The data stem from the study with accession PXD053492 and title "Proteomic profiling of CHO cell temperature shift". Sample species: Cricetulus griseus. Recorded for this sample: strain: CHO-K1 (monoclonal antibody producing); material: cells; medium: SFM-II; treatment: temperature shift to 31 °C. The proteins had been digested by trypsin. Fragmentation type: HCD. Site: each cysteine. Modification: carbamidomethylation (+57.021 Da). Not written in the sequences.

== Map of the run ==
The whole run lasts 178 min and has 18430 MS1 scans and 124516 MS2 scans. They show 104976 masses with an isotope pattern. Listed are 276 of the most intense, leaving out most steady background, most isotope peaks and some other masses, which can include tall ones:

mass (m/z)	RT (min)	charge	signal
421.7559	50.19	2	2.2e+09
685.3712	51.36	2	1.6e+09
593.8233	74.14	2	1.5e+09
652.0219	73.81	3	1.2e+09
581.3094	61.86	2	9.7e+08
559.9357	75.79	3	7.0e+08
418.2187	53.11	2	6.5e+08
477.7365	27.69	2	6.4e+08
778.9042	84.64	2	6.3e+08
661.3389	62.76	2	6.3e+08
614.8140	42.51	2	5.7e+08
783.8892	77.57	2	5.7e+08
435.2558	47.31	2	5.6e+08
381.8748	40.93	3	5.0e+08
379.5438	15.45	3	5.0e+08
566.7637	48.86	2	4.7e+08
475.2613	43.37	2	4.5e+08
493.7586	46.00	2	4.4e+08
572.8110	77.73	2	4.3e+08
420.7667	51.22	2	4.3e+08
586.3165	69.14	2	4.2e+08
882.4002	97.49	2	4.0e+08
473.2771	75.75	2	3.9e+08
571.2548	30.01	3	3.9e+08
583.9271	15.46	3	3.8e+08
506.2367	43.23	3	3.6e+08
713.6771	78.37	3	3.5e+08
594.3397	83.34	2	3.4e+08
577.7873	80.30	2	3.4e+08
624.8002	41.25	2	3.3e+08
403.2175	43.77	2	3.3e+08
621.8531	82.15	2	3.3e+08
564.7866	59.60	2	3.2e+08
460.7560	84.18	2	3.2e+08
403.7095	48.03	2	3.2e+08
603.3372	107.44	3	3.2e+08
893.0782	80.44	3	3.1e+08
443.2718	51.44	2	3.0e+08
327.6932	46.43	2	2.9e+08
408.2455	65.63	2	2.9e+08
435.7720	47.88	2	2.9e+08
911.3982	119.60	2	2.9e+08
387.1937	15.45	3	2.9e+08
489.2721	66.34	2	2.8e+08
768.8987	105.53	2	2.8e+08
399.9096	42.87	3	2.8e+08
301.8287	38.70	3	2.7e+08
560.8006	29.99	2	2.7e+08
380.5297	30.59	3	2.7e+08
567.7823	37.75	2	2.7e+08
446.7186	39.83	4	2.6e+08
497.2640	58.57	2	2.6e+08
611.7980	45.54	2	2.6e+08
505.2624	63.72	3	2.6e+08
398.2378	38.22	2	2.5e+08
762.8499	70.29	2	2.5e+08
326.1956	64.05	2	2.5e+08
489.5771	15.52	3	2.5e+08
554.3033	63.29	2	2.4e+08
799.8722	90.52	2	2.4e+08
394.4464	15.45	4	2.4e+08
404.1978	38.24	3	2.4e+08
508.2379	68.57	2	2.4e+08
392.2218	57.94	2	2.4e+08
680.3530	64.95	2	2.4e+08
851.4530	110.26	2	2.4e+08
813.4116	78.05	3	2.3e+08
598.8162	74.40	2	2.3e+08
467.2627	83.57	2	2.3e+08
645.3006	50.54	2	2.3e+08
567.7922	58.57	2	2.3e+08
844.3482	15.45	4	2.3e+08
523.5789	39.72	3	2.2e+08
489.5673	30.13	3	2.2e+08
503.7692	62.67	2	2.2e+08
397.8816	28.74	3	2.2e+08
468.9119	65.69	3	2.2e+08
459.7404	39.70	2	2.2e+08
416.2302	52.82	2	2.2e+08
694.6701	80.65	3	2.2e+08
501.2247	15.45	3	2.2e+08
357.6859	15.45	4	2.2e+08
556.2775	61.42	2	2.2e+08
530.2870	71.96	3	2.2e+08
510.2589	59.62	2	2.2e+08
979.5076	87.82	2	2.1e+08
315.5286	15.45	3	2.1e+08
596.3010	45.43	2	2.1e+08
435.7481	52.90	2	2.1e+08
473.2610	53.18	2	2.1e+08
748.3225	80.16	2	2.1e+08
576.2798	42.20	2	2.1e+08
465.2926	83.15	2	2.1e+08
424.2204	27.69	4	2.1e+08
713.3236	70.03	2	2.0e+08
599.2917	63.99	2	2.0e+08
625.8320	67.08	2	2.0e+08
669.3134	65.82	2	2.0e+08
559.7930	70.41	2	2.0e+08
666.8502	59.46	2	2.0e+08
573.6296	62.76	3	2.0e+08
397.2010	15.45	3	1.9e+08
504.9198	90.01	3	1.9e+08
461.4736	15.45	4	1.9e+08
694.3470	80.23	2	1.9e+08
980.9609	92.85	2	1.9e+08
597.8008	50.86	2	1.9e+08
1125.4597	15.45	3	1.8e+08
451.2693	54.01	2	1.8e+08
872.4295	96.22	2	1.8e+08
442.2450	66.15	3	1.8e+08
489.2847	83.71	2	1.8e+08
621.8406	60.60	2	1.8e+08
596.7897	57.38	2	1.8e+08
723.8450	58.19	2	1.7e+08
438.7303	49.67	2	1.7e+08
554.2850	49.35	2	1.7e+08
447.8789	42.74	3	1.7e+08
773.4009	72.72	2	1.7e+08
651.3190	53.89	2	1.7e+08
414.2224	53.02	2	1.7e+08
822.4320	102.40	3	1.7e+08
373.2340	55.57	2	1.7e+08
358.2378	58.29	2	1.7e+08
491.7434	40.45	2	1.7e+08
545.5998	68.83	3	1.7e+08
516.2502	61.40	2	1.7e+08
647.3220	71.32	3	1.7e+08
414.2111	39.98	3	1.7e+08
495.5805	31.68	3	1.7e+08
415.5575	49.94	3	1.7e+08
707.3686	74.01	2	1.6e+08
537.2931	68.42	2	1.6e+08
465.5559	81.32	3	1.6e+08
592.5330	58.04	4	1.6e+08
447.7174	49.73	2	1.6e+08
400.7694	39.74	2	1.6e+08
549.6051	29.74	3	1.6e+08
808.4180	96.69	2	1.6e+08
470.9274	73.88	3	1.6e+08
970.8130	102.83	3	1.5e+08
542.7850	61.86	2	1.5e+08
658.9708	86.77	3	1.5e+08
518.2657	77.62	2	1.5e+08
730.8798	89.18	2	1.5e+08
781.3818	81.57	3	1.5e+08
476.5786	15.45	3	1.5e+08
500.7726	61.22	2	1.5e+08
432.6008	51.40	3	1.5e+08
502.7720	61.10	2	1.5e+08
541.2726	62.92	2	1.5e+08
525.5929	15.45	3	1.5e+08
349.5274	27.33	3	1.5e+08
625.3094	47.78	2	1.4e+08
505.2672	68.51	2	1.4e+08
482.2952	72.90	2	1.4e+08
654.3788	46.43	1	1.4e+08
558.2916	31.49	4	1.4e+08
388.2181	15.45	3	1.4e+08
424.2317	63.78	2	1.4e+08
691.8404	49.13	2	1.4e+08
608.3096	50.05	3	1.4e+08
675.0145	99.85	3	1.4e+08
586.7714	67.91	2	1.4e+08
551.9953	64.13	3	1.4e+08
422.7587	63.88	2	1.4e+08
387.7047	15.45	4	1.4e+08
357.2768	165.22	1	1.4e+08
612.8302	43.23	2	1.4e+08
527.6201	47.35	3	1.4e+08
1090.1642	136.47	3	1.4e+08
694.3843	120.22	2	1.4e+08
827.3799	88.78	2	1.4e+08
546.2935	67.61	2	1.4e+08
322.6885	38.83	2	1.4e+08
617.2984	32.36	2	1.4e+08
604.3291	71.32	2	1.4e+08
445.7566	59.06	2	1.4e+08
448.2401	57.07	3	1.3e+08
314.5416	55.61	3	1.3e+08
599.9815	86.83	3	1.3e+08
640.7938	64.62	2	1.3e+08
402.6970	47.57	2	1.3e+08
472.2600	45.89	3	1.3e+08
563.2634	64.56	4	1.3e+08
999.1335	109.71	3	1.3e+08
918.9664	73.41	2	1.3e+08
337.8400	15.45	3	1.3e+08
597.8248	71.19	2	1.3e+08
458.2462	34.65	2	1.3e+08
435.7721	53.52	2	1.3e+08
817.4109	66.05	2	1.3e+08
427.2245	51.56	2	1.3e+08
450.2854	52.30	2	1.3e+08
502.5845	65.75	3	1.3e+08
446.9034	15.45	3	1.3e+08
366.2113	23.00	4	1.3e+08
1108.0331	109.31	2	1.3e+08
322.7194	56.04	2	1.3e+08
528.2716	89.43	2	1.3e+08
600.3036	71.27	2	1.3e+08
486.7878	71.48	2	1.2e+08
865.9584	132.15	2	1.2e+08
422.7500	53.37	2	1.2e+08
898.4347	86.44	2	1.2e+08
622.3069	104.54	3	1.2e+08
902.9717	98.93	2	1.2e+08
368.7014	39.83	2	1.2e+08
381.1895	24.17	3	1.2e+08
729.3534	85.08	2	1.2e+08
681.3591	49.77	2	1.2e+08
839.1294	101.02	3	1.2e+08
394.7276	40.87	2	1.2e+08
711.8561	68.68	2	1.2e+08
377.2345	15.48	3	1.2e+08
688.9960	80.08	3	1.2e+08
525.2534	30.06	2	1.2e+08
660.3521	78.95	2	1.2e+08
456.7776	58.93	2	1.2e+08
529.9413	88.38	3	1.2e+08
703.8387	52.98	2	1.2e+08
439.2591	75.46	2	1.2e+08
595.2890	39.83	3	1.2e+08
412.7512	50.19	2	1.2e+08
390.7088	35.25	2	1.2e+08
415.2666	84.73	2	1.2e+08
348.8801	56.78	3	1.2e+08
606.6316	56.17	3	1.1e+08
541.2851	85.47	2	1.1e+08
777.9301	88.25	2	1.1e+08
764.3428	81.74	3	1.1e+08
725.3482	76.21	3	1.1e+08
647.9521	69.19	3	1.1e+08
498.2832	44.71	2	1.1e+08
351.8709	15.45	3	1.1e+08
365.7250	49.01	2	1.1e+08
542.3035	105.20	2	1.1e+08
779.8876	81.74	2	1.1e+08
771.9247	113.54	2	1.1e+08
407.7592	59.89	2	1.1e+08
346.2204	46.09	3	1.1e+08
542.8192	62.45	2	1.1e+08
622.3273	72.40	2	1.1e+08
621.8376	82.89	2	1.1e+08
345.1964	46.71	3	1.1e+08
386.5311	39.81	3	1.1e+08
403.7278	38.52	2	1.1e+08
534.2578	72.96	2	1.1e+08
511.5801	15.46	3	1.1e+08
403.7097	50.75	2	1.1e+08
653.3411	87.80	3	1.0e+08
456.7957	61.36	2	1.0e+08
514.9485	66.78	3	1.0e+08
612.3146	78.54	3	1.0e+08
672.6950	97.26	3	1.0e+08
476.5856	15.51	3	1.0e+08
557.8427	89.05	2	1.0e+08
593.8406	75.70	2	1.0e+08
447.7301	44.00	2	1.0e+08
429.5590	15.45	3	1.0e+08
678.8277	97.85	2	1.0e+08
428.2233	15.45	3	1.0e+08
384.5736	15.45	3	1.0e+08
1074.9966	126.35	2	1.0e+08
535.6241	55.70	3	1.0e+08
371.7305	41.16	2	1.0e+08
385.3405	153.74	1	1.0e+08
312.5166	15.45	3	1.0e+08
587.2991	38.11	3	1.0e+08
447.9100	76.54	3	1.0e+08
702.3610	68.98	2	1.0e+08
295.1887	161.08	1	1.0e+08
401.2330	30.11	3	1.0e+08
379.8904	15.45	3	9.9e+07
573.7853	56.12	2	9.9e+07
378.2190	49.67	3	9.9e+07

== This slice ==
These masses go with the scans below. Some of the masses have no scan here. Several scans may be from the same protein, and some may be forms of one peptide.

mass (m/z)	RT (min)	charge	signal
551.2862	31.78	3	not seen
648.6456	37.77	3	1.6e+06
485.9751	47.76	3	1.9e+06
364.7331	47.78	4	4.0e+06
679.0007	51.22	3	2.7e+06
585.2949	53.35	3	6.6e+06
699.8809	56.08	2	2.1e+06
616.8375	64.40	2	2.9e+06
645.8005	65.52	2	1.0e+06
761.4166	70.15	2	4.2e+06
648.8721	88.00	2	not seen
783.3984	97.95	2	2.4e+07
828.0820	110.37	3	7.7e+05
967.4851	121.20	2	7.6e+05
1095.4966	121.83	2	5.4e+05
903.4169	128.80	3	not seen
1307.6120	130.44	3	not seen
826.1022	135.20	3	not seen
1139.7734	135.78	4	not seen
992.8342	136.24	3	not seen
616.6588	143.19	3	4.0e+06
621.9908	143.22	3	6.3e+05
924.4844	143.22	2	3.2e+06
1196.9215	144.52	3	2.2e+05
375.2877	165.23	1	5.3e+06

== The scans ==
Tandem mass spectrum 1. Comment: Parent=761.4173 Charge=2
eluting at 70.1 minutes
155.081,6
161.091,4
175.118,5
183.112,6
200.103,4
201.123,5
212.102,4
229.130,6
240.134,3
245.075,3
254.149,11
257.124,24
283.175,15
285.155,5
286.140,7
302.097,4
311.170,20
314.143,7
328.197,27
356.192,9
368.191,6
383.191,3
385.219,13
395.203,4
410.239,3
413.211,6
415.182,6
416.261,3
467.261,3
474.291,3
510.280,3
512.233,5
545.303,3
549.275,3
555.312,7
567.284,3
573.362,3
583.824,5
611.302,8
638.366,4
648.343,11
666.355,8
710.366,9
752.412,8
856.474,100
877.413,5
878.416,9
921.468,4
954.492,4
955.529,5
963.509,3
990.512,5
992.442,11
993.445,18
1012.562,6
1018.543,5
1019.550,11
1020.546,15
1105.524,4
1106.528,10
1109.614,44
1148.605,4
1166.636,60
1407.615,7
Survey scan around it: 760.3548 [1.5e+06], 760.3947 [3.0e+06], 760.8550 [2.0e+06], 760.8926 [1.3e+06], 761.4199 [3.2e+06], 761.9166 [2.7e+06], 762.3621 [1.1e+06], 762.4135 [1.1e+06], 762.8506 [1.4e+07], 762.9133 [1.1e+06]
Matched peaks: 155.081 [int GP], 200.103 [b3], 212.102 [int GPG], 229.130 [a4], 254.149 [int VGP], 257.124 [b4], 285.155 [int AGVG], 311.170 [int GVGP], 328.197 [a5], 356.192 [b5], 383.191 [int VPGE], 385.219 [a6], 395.203 [b6-H2O], 413.211 [b6], 474.291 [y4], 512.233 [int PGEVE], 549.275 [b8-H2O], 555.312 [y11^2], 567.284 [b8], 573.362 [y5], 583.824 [y12^2], 611.302 [int PGEVEV], 648.343 [b9-H2O], 666.355 [b9], 752.412 [precursor-H2O^2], 856.474 [y8], 1012.562 [y10], 1109.614 [y11], 1166.636 [y12]
Sequence: GAAGVGPGVPGEVEVVK
Chance of being right: 99%
Likely interfering peptide: IGDELDSNMELQR (2+, m/z 760.35): 175.118 [y1], 286.140 [b3], 415.182 [b4], 416.261 [y3], 545.303 [y4], 877.413 [y7], 992.442 [y8], 1105.524 [y9]

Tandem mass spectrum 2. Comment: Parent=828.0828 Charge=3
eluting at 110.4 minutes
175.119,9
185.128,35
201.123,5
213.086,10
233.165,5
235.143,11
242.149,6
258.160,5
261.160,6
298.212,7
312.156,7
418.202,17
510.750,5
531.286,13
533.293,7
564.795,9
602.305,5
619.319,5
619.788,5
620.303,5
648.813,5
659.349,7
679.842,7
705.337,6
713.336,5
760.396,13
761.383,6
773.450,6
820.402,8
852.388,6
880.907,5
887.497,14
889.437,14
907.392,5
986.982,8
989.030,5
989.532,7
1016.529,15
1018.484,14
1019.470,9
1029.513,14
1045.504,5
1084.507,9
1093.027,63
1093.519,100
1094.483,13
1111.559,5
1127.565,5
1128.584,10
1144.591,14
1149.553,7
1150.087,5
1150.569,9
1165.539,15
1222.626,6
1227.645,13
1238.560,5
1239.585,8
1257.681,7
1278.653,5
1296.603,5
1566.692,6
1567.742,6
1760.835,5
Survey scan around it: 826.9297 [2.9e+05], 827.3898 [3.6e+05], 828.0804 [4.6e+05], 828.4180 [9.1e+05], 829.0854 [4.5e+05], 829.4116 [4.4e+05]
Matched peaks: 175.119 [y1], 185.128 [b2], 298.212 [b3], 312.156 [int PDV], 418.202 [y4], 531.286 [y5], 619.319 [int PDVLGH], 659.349 [y6], 760.396 [y7], 852.388 [y14^2], 880.907 [y15^2], 889.437 [y8], 986.982 [y17^2], 1018.484 [y9], 1084.507 [y19-NH3^2], 1093.027 [y19^2], 1093.519 [y19^2 isotope], 1149.553 [y20^2], 1165.539 [y10], 1278.653 [y11], 1566.692 [y13], 1760.835 [y15]
Sequence: ALIPDVLGHCQLFEETQIGGER
Chance of being right: 99%

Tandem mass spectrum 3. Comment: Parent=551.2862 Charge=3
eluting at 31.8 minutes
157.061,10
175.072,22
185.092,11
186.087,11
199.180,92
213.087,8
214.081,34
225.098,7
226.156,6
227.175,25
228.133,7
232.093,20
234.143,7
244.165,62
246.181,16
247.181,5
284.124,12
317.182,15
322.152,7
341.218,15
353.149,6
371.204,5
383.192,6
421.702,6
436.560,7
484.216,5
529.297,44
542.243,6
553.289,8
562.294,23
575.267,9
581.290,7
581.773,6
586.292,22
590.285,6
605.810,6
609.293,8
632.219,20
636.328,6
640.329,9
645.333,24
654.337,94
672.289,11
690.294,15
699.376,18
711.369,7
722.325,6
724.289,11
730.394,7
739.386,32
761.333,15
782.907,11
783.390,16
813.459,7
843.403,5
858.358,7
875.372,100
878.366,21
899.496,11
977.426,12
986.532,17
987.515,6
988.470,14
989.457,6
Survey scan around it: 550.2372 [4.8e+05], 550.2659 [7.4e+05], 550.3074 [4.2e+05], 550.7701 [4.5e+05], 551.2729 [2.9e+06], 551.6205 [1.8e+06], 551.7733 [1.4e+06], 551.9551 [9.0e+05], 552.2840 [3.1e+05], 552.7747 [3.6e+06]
Matched peaks: 157.061 [b2-H2O], 175.072 [b2], 214.081 [b3-H2O], 232.093 [b3], 234.143 [y2], 322.152 [int PSH], 371.204 [y3], 553.289 [y10-H2O^2], 562.294 [y10^2], 586.292 [y5], 605.810 [y11^2], 645.333 [y12-H2O^2], 654.337 [y12^2], 699.376 [y6], 739.386 [y14^2], 782.907 [y15^2], 899.496 [y8], 986.532 [y9]
Sequence: SSGLPSHSSIISQHSK
Chance of being right: 90%
Likely interfering peptide: IINADSEDPK (2+, m/z 551.27): 227.175 [b2], 244.165 [y2], 341.218 [b3], 575.267 [y5], 690.294 [y6], 761.333 [y7], 875.372 [y8]

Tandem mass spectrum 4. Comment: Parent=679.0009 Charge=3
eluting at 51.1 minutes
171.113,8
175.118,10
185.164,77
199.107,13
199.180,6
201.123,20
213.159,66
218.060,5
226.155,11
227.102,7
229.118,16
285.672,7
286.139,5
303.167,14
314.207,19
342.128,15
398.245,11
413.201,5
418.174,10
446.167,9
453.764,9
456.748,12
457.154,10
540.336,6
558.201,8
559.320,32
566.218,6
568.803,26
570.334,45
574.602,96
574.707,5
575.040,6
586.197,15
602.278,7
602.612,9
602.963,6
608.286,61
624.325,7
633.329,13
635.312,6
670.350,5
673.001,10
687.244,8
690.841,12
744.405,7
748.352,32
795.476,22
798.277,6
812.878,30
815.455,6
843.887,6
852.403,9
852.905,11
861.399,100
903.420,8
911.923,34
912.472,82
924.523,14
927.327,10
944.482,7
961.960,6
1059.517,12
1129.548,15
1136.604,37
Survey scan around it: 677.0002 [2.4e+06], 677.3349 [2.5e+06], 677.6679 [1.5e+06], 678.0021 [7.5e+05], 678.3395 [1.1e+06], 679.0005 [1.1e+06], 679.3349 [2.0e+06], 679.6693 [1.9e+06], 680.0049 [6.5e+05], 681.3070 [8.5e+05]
Matched peaks: 171.113 [int VA], 175.118 [y1], 185.164 [a2], 199.107 [int TP], 201.123 [int VT], 213.159 [b2], 226.155 [int PK], 227.102 [int PE], 285.672 [y5^2], 314.207 [b3], 342.128 [int PED], 398.245 [y7^2], 453.764 [y8-H2O^2], 457.154 [int PEDD], 568.803 [y10^2], 570.334 [y5], 574.602 [y15^3], 586.197 [int PEDDE], 608.286 [y16^3], 624.325 [y11-H2O^2], 633.329 [y11^2], 673.001 [precursor-H2O^3], 690.841 [y12^2], 748.352 [y13^2], 795.476 [y7], 812.878 [y14^2], 852.403 [y15-H2O^2], 852.905 [y15-H2O^2 isotope], 861.399 [y15^2], 903.420 [y16-NH3^2], 911.923 [y16^2], 924.523 [y8], 1136.604 [y10]
Sequence: LVTPEDDEPDEPKPVAQR
Chance of being right: 99%
Likely interfering peptide: VEGCPAGQPPFAK (2+, m/z 679.33): 229.118 [b2], 286.139 [b3], 446.167 [b4], 559.320 [y5], 744.405 [y7], 1129.548 [y11]

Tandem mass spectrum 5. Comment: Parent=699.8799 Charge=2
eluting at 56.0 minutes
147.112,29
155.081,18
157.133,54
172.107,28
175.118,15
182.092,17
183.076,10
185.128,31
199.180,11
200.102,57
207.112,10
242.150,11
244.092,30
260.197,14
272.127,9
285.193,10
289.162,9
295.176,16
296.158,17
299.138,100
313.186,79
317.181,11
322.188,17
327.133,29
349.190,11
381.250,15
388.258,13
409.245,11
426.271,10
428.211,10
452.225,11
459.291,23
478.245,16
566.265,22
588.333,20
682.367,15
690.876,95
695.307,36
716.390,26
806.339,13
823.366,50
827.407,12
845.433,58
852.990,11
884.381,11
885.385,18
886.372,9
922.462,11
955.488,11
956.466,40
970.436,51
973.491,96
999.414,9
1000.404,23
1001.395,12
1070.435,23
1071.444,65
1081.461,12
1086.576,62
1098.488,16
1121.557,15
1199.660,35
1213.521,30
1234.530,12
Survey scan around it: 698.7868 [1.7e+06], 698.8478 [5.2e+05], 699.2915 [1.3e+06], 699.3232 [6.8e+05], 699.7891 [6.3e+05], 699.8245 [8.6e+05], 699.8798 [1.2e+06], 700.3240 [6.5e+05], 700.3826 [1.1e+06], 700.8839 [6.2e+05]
Matched peaks: 147.112 [y1], 157.133 [int AL-CO], 172.107 [a2], 182.092 [b2-H2O], 183.076 [b2-NH3], 185.128 [int AL], 200.102 [b2], 242.150 [int IQ], 260.197 [y2], 285.193 [a3], 295.176 [b3-H2O], 296.158 [b3-NH3], 313.186 [b3], 388.258 [y3], 409.245 [b4-NH3], 426.271 [b4], 459.291 [y4], 478.245 [y8-H2O^2], 588.333 [y5], 690.876 [precursor-H2O^2], 716.390 [y6], 845.433 [y7], 922.462 [b8-H2O], 955.488 [y8-H2O], 956.466 [y8-NH3], 973.491 [y8], 1086.576 [y9], 1121.557 [b10-H2O], 1199.660 [y10]
Sequence: QALIQEQEAQIK
Chance of being right: 99%

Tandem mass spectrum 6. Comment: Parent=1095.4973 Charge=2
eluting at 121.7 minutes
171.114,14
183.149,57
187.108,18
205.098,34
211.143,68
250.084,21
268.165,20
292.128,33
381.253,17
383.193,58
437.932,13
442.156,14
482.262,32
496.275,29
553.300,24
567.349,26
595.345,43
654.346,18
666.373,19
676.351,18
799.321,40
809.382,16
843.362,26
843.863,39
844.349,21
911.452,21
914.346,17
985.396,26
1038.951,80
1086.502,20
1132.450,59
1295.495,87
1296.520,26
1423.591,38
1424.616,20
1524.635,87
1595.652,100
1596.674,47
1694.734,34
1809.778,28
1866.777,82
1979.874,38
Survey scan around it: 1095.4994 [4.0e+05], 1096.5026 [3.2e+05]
Matched peaks: 171.114 [int IG], 183.149 [a2], 211.143 [b2], 250.084 [y2], 268.165 [int PIG], 292.128 [int QY], 381.253 [b4], 383.193 [int PIGD], 482.262 [int PIGDV], 496.275 [b5], 553.300 [int PIGDVA], 567.349 [a6], 595.345 [b6], 666.373 [b7], 799.321 [y6], 914.346 [y7], 985.396 [y8], 1038.951 [y18^2], 1086.502 [precursor-H2O^2], 1132.450 [y9], 1295.495 [y10], 1423.591 [y11], 1524.635 [y12], 1595.652 [y13], 1694.734 [y14], 1809.778 [y15], 1866.777 [y16], 1979.874 [y17]
Sequence: LPIGDVATQYFADRDMFCA
Chance of being right: 99%

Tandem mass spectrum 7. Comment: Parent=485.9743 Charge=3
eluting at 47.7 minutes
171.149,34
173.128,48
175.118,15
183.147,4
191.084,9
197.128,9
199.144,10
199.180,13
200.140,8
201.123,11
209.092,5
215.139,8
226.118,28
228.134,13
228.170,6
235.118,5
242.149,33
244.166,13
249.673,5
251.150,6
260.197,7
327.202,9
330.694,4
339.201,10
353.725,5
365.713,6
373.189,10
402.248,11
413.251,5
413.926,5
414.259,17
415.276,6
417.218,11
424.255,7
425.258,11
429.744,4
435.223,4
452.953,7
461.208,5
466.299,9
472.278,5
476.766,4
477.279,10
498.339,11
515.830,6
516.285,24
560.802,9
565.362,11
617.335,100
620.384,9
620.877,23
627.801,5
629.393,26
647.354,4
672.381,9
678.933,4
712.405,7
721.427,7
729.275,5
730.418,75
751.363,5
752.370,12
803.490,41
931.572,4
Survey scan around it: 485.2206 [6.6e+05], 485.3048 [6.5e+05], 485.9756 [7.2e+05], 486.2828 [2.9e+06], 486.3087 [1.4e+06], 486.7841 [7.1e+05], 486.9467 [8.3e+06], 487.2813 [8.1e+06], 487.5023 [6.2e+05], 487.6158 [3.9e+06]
Matched peaks: 171.149 [a2], 175.118 [y1], 199.144 [b2], 249.673 [y4^2], 327.202 [b3], 353.725 [y6^2], 402.248 [y7^2], 452.953 [y12^3], 466.299 [y8^2], 498.339 [y4], 515.830 [y9^2], 565.362 [y10^2], 620.877 [y11-NH3^2], 629.393 [y11^2], 678.933 [y12^2], 803.490 [y7], 931.572 [y8]
Sequence: VVQVVKPHAPLIR
Chance of being right: 99%

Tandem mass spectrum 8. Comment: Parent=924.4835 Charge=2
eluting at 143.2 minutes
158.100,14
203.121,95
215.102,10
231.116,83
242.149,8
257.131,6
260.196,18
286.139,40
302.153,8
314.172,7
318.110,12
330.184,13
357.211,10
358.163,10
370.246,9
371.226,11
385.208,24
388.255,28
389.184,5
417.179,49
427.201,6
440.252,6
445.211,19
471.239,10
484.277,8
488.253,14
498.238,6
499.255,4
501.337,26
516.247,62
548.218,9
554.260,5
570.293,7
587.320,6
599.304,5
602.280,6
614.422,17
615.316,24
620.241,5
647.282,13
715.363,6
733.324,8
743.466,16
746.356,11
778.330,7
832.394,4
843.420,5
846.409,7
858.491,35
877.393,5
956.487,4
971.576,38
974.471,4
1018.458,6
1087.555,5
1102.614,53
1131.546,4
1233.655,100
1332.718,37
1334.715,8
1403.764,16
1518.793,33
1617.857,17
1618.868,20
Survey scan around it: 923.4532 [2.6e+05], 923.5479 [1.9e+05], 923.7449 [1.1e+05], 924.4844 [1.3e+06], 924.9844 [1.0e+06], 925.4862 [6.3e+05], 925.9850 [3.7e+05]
Matched peaks: 203.121 [a2], 215.102 [int VD], 231.116 [b2], 242.149 [int LQ], 260.196 [y2], 286.139 [int VDA], 302.153 [int AVM], 314.172 [int VVD], 330.184 [b3], 358.163 [int LDE], 370.246 [y3-H2O], 371.226 [y3-NH3], 385.208 [int VVDA], 388.255 [y3], 417.179 [int DAVM], 427.201 [b4-H2O], 445.211 [b4], 484.277 [int ELLQ], 488.253 [a5], 498.238 [b5-H2O], 501.337 [y4], 516.247 [b5], 587.320 [a6], 614.422 [y5], 615.316 [b6], 743.466 [y6], 746.356 [b7], 858.491 [y7], 877.393 [b8], 971.576 [y8], 1102.614 [y9], 1233.655 [y10], 1332.718 [y11], 1403.764 [y12], 1518.793 [y13], 1617.857 [y14], 1618.868 [y14 isotope]
Sequence: MVVDAVMMLDELLQLK
Chance of being right: 99%

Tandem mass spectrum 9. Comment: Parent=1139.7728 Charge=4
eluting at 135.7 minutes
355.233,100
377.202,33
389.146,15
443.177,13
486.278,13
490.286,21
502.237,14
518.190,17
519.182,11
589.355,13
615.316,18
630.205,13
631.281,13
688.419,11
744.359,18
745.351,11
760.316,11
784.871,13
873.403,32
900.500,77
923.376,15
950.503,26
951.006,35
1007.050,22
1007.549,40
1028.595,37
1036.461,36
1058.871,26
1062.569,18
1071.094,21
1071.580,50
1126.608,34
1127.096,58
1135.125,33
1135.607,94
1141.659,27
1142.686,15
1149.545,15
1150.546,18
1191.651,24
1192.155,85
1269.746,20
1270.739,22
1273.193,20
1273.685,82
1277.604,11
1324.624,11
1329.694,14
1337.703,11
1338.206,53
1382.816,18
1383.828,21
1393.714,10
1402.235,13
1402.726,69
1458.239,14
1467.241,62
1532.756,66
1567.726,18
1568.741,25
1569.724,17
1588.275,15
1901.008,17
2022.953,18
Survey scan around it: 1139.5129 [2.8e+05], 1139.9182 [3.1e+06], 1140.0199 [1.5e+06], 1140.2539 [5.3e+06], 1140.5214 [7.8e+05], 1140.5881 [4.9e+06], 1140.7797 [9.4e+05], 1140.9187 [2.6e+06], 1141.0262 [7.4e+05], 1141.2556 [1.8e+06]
Matched peaks: 950.503 [b9], 1567.726 [y13], 1568.741 [y13 isotope]
Sequence: ITVEDALAHPYLEQYYDPTDEPVAEEPFTFDMELDDLPK
Chance of being right: 60%
Likely interfering peptide: ILQMEEEYIQQLCEDIIQLKPDVVITEK (3+, m/z 1139.92): 355.233 [b3], 377.202 [y3], 486.278 [b4], 490.286 [y4], 589.355 [y5], 615.316 [b5], 744.359 [b6], 873.403 [b7], 900.500 [y8], 1028.595 [y9], 1036.461 [b8], 1149.545 [b9], 1269.746 [y11], 1277.604 [b10]

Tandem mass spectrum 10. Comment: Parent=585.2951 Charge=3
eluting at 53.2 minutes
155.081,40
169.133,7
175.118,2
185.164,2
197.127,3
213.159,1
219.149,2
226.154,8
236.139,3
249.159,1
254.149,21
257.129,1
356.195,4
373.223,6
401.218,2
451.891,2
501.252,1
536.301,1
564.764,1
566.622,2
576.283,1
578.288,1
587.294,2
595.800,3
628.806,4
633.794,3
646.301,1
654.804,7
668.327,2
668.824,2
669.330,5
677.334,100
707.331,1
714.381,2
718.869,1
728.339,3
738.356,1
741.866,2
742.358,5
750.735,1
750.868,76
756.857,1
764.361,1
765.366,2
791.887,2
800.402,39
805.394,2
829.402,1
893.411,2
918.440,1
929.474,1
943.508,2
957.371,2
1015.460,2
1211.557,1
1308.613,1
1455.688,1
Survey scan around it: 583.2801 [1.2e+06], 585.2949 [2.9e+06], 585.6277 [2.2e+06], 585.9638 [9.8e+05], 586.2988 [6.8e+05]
Matched peaks: none made
Sequence: not identified

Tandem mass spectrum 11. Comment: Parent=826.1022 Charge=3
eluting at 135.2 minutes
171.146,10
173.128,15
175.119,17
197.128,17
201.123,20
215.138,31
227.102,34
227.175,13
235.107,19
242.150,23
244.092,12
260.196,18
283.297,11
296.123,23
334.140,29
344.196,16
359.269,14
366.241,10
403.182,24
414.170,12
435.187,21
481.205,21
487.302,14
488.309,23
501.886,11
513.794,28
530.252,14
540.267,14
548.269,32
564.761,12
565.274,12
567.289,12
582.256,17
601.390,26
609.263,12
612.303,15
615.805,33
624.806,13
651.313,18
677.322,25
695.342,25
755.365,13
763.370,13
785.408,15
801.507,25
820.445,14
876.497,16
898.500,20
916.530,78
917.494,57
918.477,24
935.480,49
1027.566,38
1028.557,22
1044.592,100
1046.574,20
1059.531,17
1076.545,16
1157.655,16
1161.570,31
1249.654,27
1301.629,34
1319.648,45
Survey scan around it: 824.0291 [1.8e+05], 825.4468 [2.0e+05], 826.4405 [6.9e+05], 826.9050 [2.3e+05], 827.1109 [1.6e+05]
Matched peaks: 173.128 [int TV-CO], 201.123 [int TV], 215.138 [a2], 227.102 [int PE], 227.175 [int LL], 242.150 [int IQ], 244.092 [int QD], 260.196 [y2], 359.269 [y3], 481.205 [int HLDD], 488.309 [y4], 513.794 [y9-H2O^2], 601.390 [y5], 615.805 [b11-H2O^2], 624.806 [b11^2], 651.313 [b12-H2O^2], 801.507 [y7], 820.445 [b7], 916.530 [y8], 935.480 [b8], 1027.566 [y9-NH3], 1044.592 [y9], 1059.531 [b19^2], 1161.570 [b10], 1301.629 [b12-H2O], 1319.648 [b12]
Sequence: ELLVHLDDPESAIQDTVLEVLK
Chance of being right: 90%

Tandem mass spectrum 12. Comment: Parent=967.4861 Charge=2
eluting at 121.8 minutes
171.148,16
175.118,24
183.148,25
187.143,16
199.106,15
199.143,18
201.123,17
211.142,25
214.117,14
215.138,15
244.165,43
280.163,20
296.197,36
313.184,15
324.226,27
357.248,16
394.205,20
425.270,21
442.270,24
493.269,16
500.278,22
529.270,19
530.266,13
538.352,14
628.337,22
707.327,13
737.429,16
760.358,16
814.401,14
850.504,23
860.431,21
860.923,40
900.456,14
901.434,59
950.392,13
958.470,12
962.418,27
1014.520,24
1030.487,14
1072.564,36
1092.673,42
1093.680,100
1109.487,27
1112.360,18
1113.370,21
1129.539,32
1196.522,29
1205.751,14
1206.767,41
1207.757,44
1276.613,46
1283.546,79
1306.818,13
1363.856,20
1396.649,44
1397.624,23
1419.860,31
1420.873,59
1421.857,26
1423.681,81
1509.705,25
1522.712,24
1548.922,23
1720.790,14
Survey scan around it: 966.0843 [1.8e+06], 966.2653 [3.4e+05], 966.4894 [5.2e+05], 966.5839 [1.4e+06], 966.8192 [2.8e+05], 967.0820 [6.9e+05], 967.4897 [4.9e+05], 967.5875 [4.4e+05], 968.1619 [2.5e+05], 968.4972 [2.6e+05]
Matched peaks: 175.118 [y1], 187.143 [a2], 215.138 [b2], 324.226 [int PLL], 425.270 [b4], 500.278 [y4], 538.352 [b5], 760.358 [y6], 860.431 [y15^2], 958.470 [precursor-H2O^2], 962.418 [y8], 1109.487 [y9], 1196.522 [y10], 1283.546 [y11], 1396.649 [y12], 1509.705 [y13]
Sequence: LTPLLLSSFSDEMPEVR
Chance of being right: 90%
Likely interfering peptide: VNPTVFFDISADGEPLGR (2+, m/z 967.49): 214.117 [b2], 628.337 [y6], 814.401 [y8], 901.434 [y9], 1014.520 [y10], 1129.539 [y11], 1276.613 [y12], 1423.681 [y13]

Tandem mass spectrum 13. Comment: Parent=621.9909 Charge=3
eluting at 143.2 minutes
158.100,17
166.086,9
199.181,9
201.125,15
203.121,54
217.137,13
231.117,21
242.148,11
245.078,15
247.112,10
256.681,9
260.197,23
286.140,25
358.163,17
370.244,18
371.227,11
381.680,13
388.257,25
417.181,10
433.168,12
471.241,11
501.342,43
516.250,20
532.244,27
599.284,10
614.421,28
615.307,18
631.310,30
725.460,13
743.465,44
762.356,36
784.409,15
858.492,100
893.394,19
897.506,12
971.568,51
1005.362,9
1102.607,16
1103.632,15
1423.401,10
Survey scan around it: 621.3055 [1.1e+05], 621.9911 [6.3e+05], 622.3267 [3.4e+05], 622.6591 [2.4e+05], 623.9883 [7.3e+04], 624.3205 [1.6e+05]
Relative to scan 8, this peptide measures about 16.00 Da heavier. Recurring here: scan 8's y2, y3, y4, y5, y6, y7, y8 and y9. Moved by the same mass: that scan's b2 to 247.112, b5 to 532.244, b6 to 631.310, b7 to 762.356, b8 to 893.394.
Matched peaks: 203.121 [int VM-CO], 231.117 [int VM], 242.148 [int LQ], 245.078 [int DE], 247.112 [b2], 260.197 [y2], 286.140 [int VDA], 358.163 [int LDE], 370.244 [y3-H2O], 371.227 [y3-NH3], 388.257 [y3], 417.181 [int DAVM], 471.241 [int LDEL], 501.342 [y4], 532.244 [b5], 614.421 [y5], 631.310 [b6], 725.460 [y6-H2O], 743.465 [y6], 762.356 [b7], 858.492 [y7], 893.394 [b8], 971.568 [y8], 1102.607 [y9]
Sequence: M[Oxidation]VVDAVMMLDELLQLK
Chance of being right: 90%
Alternative assignments: MVVDAVM[Oxidation]MLDELLQLK [10%]
These differ only in where the modification sits.

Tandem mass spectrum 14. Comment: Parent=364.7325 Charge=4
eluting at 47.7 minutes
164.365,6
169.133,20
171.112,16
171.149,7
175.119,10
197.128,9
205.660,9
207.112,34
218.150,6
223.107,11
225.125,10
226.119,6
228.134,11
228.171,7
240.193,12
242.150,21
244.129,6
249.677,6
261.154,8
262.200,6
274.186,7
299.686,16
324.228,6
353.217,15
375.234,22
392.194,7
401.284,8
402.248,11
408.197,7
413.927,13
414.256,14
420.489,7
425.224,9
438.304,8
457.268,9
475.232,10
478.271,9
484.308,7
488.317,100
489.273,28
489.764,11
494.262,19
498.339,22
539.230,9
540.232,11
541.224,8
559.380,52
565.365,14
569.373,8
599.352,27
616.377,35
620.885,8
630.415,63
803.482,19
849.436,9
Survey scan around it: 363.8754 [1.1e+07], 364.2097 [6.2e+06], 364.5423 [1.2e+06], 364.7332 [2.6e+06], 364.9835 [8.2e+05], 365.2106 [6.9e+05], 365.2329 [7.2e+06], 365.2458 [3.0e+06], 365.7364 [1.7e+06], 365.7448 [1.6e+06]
Same neutral mass as scan 7, in a different charge state and at about the same time. Recurring here: that scan's y1, y4, y4^2, y7, y7^2 and y10^2.
Matched peaks: 171.149 [a2], 175.119 [y1], 249.677 [y4^2], 401.284 [y3], 402.248 [y7^2], 498.339 [y4], 565.365 [y10^2], 569.373 [y5], 620.885 [y11-NH3^2], 803.482 [y7]
Sequence: VVQVVKPHAPLIR
Chance of being right: 90%

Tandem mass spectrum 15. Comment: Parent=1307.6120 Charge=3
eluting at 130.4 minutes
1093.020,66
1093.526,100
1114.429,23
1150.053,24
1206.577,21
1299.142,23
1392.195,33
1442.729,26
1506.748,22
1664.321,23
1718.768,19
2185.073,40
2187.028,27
Matched peaks: 1093.020 [y19^2], 1093.526 [y19^2 isotope], 1299.142 [y23^2], 1392.195 [y25^2], 1442.729 [y26^2], 1506.748 [y27^2], 1718.768 [b17-H2O], 2185.073 [y19]
Sequence: TMMACGGSIQTSVN[Deamidated]ALIPDVLGHCQLFEETQIGGER
Chance of being right: 40%
Alternative assignments: TMMACGGSIQTSVNALIPDVLGHCQ[Deamidated]LFEETQIGGER [5%]; TMMACGGSIQTSVNALIPDVLGHCQLFEETQ[Deamidated]IGGER [5%]
These differ only in where the modification sits.

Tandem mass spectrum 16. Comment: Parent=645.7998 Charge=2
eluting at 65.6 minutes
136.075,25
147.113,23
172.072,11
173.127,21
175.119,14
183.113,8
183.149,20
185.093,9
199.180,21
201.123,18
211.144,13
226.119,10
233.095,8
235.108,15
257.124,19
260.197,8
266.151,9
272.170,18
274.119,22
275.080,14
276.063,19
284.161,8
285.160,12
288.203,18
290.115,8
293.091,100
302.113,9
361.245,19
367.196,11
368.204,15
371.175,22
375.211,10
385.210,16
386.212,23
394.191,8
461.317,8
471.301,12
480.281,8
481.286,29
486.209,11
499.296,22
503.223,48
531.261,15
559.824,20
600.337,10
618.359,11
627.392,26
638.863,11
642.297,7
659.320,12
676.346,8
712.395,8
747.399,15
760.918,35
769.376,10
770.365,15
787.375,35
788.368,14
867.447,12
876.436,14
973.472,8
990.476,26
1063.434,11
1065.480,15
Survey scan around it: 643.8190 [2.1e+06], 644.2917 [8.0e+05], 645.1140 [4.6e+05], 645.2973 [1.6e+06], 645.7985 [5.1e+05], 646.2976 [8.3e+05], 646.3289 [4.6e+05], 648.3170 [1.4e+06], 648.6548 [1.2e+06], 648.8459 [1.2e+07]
Matched peaks: 175.119 [y1], 288.203 [y2], 486.209 [b4-NH3], 503.223 [b4], 642.297 [y6-NH3], 659.320 [y6], 770.365 [y7-H2O], 788.368 [y7]
Sequence: MDQKEPGCGIR
Chance of being right: 45%

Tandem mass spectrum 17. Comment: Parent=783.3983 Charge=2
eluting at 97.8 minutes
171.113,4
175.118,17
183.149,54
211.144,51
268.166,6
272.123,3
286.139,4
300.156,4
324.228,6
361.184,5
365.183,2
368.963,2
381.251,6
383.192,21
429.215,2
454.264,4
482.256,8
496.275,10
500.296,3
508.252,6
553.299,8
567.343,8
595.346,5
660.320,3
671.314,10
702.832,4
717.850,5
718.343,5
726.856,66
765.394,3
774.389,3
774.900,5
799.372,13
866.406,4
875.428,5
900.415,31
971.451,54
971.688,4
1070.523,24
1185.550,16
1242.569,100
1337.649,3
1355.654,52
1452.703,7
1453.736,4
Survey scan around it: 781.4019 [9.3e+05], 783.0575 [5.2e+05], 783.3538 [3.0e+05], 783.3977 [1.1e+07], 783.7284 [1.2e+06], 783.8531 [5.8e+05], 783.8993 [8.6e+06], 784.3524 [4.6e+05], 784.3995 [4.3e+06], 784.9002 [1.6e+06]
Compared with scan 6, the neutral mass is about 624.20 Da lighter. Recurring here: that scan's b2, b4, b5 and b6. Moved by the same mass: scan 6's y6 to 175.118 (y1 here), y9 to 508.252 (y4 here), y13 to 971.451 (y8 here), y14 to 1070.523 (y9 here), y16 to 1242.569 (y11 here).
Matched peaks: 171.113 [int IG], 175.118 [y1], 183.149 [a2], 211.144 [b2], 268.166 [int PIG], 272.123 [int GDV], 286.139 [int IGD], 324.228 [b3], 361.184 [y3], 381.251 [b4], 383.192 [int PIGD], 482.256 [int PIGDV], 496.275 [b5], 508.252 [y4], 553.299 [int PIGDVA], 595.346 [b6], 671.314 [y5], 717.850 [y13-H2O^2], 718.343 [y13-NH3^2], 726.856 [y13^2], 774.389 [precursor-H2O^2], 799.372 [y6], 900.415 [y7], 971.451 [y8], 1070.523 [y9], 1185.550 [y10], 1242.569 [y11], 1337.649 [y12-H2O], 1355.654 [y12], 1452.703 [y13]
Sequence: LPIGDVATQYFADR
Chance of being right: 99%

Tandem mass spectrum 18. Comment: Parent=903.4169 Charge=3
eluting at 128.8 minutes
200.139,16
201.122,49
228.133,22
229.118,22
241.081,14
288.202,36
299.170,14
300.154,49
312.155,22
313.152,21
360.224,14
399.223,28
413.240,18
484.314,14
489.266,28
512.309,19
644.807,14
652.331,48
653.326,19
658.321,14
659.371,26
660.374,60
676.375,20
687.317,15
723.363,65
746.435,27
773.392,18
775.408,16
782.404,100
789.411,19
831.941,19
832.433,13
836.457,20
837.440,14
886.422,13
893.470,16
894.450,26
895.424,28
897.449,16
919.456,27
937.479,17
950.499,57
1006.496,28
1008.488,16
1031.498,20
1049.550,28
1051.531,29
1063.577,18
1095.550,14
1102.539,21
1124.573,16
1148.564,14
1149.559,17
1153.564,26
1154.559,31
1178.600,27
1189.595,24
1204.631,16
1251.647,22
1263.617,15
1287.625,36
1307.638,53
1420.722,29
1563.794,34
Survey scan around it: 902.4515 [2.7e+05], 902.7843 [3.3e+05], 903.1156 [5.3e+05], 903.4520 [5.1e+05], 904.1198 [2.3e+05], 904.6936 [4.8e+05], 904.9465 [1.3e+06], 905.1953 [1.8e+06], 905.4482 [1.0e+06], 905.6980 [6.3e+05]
Matched peaks: 288.202 [y2], 919.456 [y8], 1006.496 [y9], 1153.564 [y10], 1154.559 [y10 isotope]
Sequence: QGSFDGGDQGLLNTYFSGWATTDIR at M+2
Chance of being right: 55%

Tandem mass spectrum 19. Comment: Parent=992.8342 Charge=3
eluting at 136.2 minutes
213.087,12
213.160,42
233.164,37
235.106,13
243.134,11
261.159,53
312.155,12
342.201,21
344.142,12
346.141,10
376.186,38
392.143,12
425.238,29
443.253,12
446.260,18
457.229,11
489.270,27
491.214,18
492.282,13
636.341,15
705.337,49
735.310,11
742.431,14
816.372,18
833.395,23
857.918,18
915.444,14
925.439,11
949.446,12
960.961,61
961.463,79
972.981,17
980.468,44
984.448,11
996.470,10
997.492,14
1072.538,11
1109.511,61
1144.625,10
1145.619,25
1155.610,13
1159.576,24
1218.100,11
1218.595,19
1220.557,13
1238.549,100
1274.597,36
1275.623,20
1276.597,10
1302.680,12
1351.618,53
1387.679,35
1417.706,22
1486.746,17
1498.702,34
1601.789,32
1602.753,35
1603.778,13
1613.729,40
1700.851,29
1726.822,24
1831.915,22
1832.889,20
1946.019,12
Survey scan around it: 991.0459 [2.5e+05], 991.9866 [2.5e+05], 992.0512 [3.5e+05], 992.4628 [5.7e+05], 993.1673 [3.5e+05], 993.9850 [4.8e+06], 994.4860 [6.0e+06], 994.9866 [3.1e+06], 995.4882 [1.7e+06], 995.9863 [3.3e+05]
Matched peaks: 213.160 [b2], 342.201 [b3], 346.141 [int MVD], 392.143 [int FDE], 425.238 [b4-H2O], 443.253 [b4], 457.229 [int DEVI], 491.214 [int VFDE], 492.282 [y4], 742.431 [y6], 915.444 [b8-H2O], 972.981 [y18^2], 1072.538 [y10], 1145.619 [b10], 1159.576 [y11], 1218.100 [y22^2], 1218.595 [y22^2 isotope], 1274.597 [y12], 1387.679 [y13], 1486.746 [y14], 1601.789 [y15], 1700.851 [y16], 1831.915 [y17]
Sequence: VLETVFDEVIMVDVLDSGDSAHLTLMK
Chance of being right: 99%
Likely interfering peptide: VGDPAEDFGTFFSAVIDAK (2+, m/z 993.48): 446.260 [y4], 1155.610 [y11], 1302.680 [y12], 1417.706 [y13]

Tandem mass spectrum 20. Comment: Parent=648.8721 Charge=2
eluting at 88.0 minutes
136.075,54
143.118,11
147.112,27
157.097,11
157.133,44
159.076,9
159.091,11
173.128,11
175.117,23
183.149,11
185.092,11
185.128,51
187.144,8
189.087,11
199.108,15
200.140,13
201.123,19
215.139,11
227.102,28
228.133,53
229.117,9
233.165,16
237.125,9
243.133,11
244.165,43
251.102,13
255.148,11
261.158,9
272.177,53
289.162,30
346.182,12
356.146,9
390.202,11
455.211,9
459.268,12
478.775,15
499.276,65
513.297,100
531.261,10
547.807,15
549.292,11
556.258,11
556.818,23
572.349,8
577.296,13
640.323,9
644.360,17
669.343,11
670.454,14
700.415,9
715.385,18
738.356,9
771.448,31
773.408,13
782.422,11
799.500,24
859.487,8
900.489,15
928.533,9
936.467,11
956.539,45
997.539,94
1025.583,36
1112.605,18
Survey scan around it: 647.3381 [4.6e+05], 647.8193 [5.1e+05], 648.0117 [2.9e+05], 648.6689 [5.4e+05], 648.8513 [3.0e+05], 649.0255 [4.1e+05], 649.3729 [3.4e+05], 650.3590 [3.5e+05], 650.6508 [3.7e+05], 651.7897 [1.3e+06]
Matched peaks: 147.112 [y1], 157.133 [a2], 185.128 [b2], 244.165 [y2], 356.146 [int PEE], 513.297 [y9^2], 547.807 [y10-H2O^2], 556.258 [int PEEIS], 556.818 [y10^2], 669.343 [int PEEISL], 670.454 [y6], 799.500 [y7], 928.533 [y8], 1025.583 [y9], 1112.605 [y10]
Sequence: LASPEEISLLPK
Chance of being right: 99%

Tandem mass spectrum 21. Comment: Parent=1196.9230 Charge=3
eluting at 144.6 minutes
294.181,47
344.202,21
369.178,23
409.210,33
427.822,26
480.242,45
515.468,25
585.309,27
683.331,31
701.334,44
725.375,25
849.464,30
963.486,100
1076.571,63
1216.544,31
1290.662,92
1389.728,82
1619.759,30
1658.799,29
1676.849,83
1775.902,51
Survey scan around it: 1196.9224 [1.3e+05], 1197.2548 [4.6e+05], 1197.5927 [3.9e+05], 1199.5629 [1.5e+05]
Matched peaks: 294.181 [y2], 369.178 [b4-H2O], 409.210 [y3], 480.242 [y4], 683.331 [b8-H2O], 701.334 [b8], 963.486 [y8], 1076.571 [y9], 1216.544 [b13], 1290.662 [y11], 1389.728 [y12], 1676.849 [y15], 1775.902 [y16]
Sequence: ALSDATAAAEEGEALQWVVGTEVDVINQQLADFK
Chance of being right: 90%

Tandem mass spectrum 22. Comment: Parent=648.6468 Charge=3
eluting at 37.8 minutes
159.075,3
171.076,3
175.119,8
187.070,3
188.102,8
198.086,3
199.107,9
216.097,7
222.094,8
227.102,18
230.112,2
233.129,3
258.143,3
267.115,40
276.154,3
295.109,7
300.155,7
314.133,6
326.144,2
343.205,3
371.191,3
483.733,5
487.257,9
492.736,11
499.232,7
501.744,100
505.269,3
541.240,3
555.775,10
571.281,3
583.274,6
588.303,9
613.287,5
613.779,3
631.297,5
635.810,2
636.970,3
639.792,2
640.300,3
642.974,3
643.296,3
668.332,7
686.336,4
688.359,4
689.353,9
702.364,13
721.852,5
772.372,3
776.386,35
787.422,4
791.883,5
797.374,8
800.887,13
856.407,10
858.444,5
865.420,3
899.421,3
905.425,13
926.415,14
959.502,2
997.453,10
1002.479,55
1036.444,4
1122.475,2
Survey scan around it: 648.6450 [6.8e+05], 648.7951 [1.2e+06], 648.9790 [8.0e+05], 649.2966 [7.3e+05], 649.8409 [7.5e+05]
Matched peaks: 188.102 [a2], 198.086 [b2-H2O], 216.097 [b2], 258.143 [y2-H2O], 276.154 [y2], 326.144 [b3-H2O], 635.810 [y12^2], 642.974 [precursor-NH3^3], 686.336 [y13^2], 702.364 [y6], 721.852 [y14^2], 772.372 [y15^2], 791.883 [y16-H2O^2], 800.887 [y16^2], 856.407 [y17-NH3^2], 858.444 [y8], 899.421 [b18^2], 959.502 [y9]
Sequence: NTQGTATSSHTGVPTDIEK
Chance of being right: 99%

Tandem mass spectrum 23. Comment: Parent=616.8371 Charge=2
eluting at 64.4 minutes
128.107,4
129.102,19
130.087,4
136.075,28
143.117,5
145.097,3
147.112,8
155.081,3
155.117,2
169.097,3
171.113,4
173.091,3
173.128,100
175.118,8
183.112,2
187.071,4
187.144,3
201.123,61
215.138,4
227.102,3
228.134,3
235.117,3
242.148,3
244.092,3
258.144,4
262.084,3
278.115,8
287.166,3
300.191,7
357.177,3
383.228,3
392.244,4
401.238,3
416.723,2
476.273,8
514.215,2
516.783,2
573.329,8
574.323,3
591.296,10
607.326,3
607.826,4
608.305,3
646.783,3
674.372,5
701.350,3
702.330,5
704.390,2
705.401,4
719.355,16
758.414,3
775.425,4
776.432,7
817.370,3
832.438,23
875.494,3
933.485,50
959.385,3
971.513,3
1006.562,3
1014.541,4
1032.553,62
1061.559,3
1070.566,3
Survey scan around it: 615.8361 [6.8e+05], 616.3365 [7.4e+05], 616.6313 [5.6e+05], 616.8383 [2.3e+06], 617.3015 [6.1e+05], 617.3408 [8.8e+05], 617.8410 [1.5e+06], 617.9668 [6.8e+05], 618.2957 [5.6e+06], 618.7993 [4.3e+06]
Matched peaks: 129.102 [y1-H2O], 130.087 [y1-NH3], 147.112 [y1], 173.128 [a2], 183.112 [b2-H2O], 187.144 [int TL-CO], 201.123 [b2], 215.138 [int TL], 242.148 [int LQ], 244.092 [int QD], 258.144 [y2-H2O], 300.191 [b3], 357.177 [int LQD], 383.228 [b4-H2O], 401.238 [b4], 416.723 [y7^2], 476.273 [y4], 516.783 [y9^2], 591.296 [y5], 701.350 [y6-H2O], 702.330 [y6-NH3], 719.355 [y6], 832.438 [y7], 933.485 [y8], 1014.541 [y9-H2O], 1032.553 [y9]
Sequence: TVVTLQDSLEK
Chance of being right: 99%

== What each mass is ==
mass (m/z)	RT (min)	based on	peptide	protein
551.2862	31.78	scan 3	SSGLPSHSSIISQHSK	Kgd4
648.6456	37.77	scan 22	NTQGTATSSHTGVPTDIEK	Macf1
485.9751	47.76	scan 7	VVQVVKPHAPLIR	Kgd4
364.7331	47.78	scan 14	VVQVVKPHAPLIR	Kgd4
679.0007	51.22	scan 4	LVTPEDDEPDEPKPVAQR	Protein VAC14 homolog (G3HAF8)
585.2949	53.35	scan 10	unknown	-
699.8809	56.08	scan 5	QALIQEQEAQIK	Bst2
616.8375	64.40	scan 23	TVVTLQDSLEK	Bst2
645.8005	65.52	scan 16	MDQKEPGCGIR (only a guess)	Bst2, if the peptide is right
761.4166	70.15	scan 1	GAAGVGPGVPGEVEVVK	Mapk3
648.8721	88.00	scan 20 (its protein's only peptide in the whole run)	LASPEEISLLPK	Mthfs (rests on one peptide)
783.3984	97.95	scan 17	LPIGDVATQYFADR	Cct7
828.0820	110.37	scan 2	ALIPDVLGHCQLFEETQIGGER	Cct7
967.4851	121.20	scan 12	LTPLLLSSFSDEMPEVR	Dnaaf5
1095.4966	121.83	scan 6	LPIGDVATQYFADRDMFCA	Cct7
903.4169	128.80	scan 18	QGSFDGGDQGLLNTYFSGWATTDIR at M+2 (uncertain)	Gyg1, if the peptide is right
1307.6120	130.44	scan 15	TMMACGGSIQTSVN[Deamidated]ALIPDVLGHCQLFEETQIGGER (only a guess)	Cct7, if the peptide is right
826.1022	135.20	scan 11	ELLVHLDDPESAIQDTVLEVLK	Dnaaf5
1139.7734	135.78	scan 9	ITVEDALAHPYLEQYYDPTDEPVAEEPFTFDMELDDLPK (uncertain)	Mapk3, if the peptide is right
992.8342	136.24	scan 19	VLETVFDEVIMVDVLDSGDSAHLTLMK	Gyg1
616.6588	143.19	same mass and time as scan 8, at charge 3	MVVDAVMMLDELLQLK	Cct7
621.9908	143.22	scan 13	M[Oxidation]VVDAVMMLDELLQLK (site uncertain)	Cct7
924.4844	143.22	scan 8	MVVDAVMMLDELLQLK	Cct7
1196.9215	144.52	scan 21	ALSDATAAAEEGEALQWVVGTEVDVINQQLADFK	Macf1
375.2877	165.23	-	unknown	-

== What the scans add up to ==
- Scans 2, 6, 8, 13 and 17: 4 peptides of T-complex protein 1 subunit eta (Cct7, A0A8C2LPX1). These scans cover residues 178-193, 293-311 and 336-357 of its 543 residues. Scan 15 may belong here too.
- Scans 3, 7 and 14: 2 peptides of 28S ribosomal protein S36, mitochondrial (Kgd4, A0A8C2MFV4). These scans cover residues 12-24 and 42-57 of its 103 residues.
- Scans 5 and 23: 2 peptides of Bone marrow stromal antigen 2 (Bst2, Q6WRU0). These scans cover residues 95-105 and 114-125 of its 203 residues. Scan 16 may belong here too.
- Scans 11 and 12: 2 peptides of Dynein axonemal assembly factor 5 (Dnaaf5, A0A8C2M281). These scans cover residues 282-298 and 789-810 of its 851 residues.
- Scans 21 and 22: 2 peptides of Actin cross-linking family 7 (Macf1, A0A9J7GP70). These scans cover residues 1444-1462 and 5204-5237 of its 7463 residues.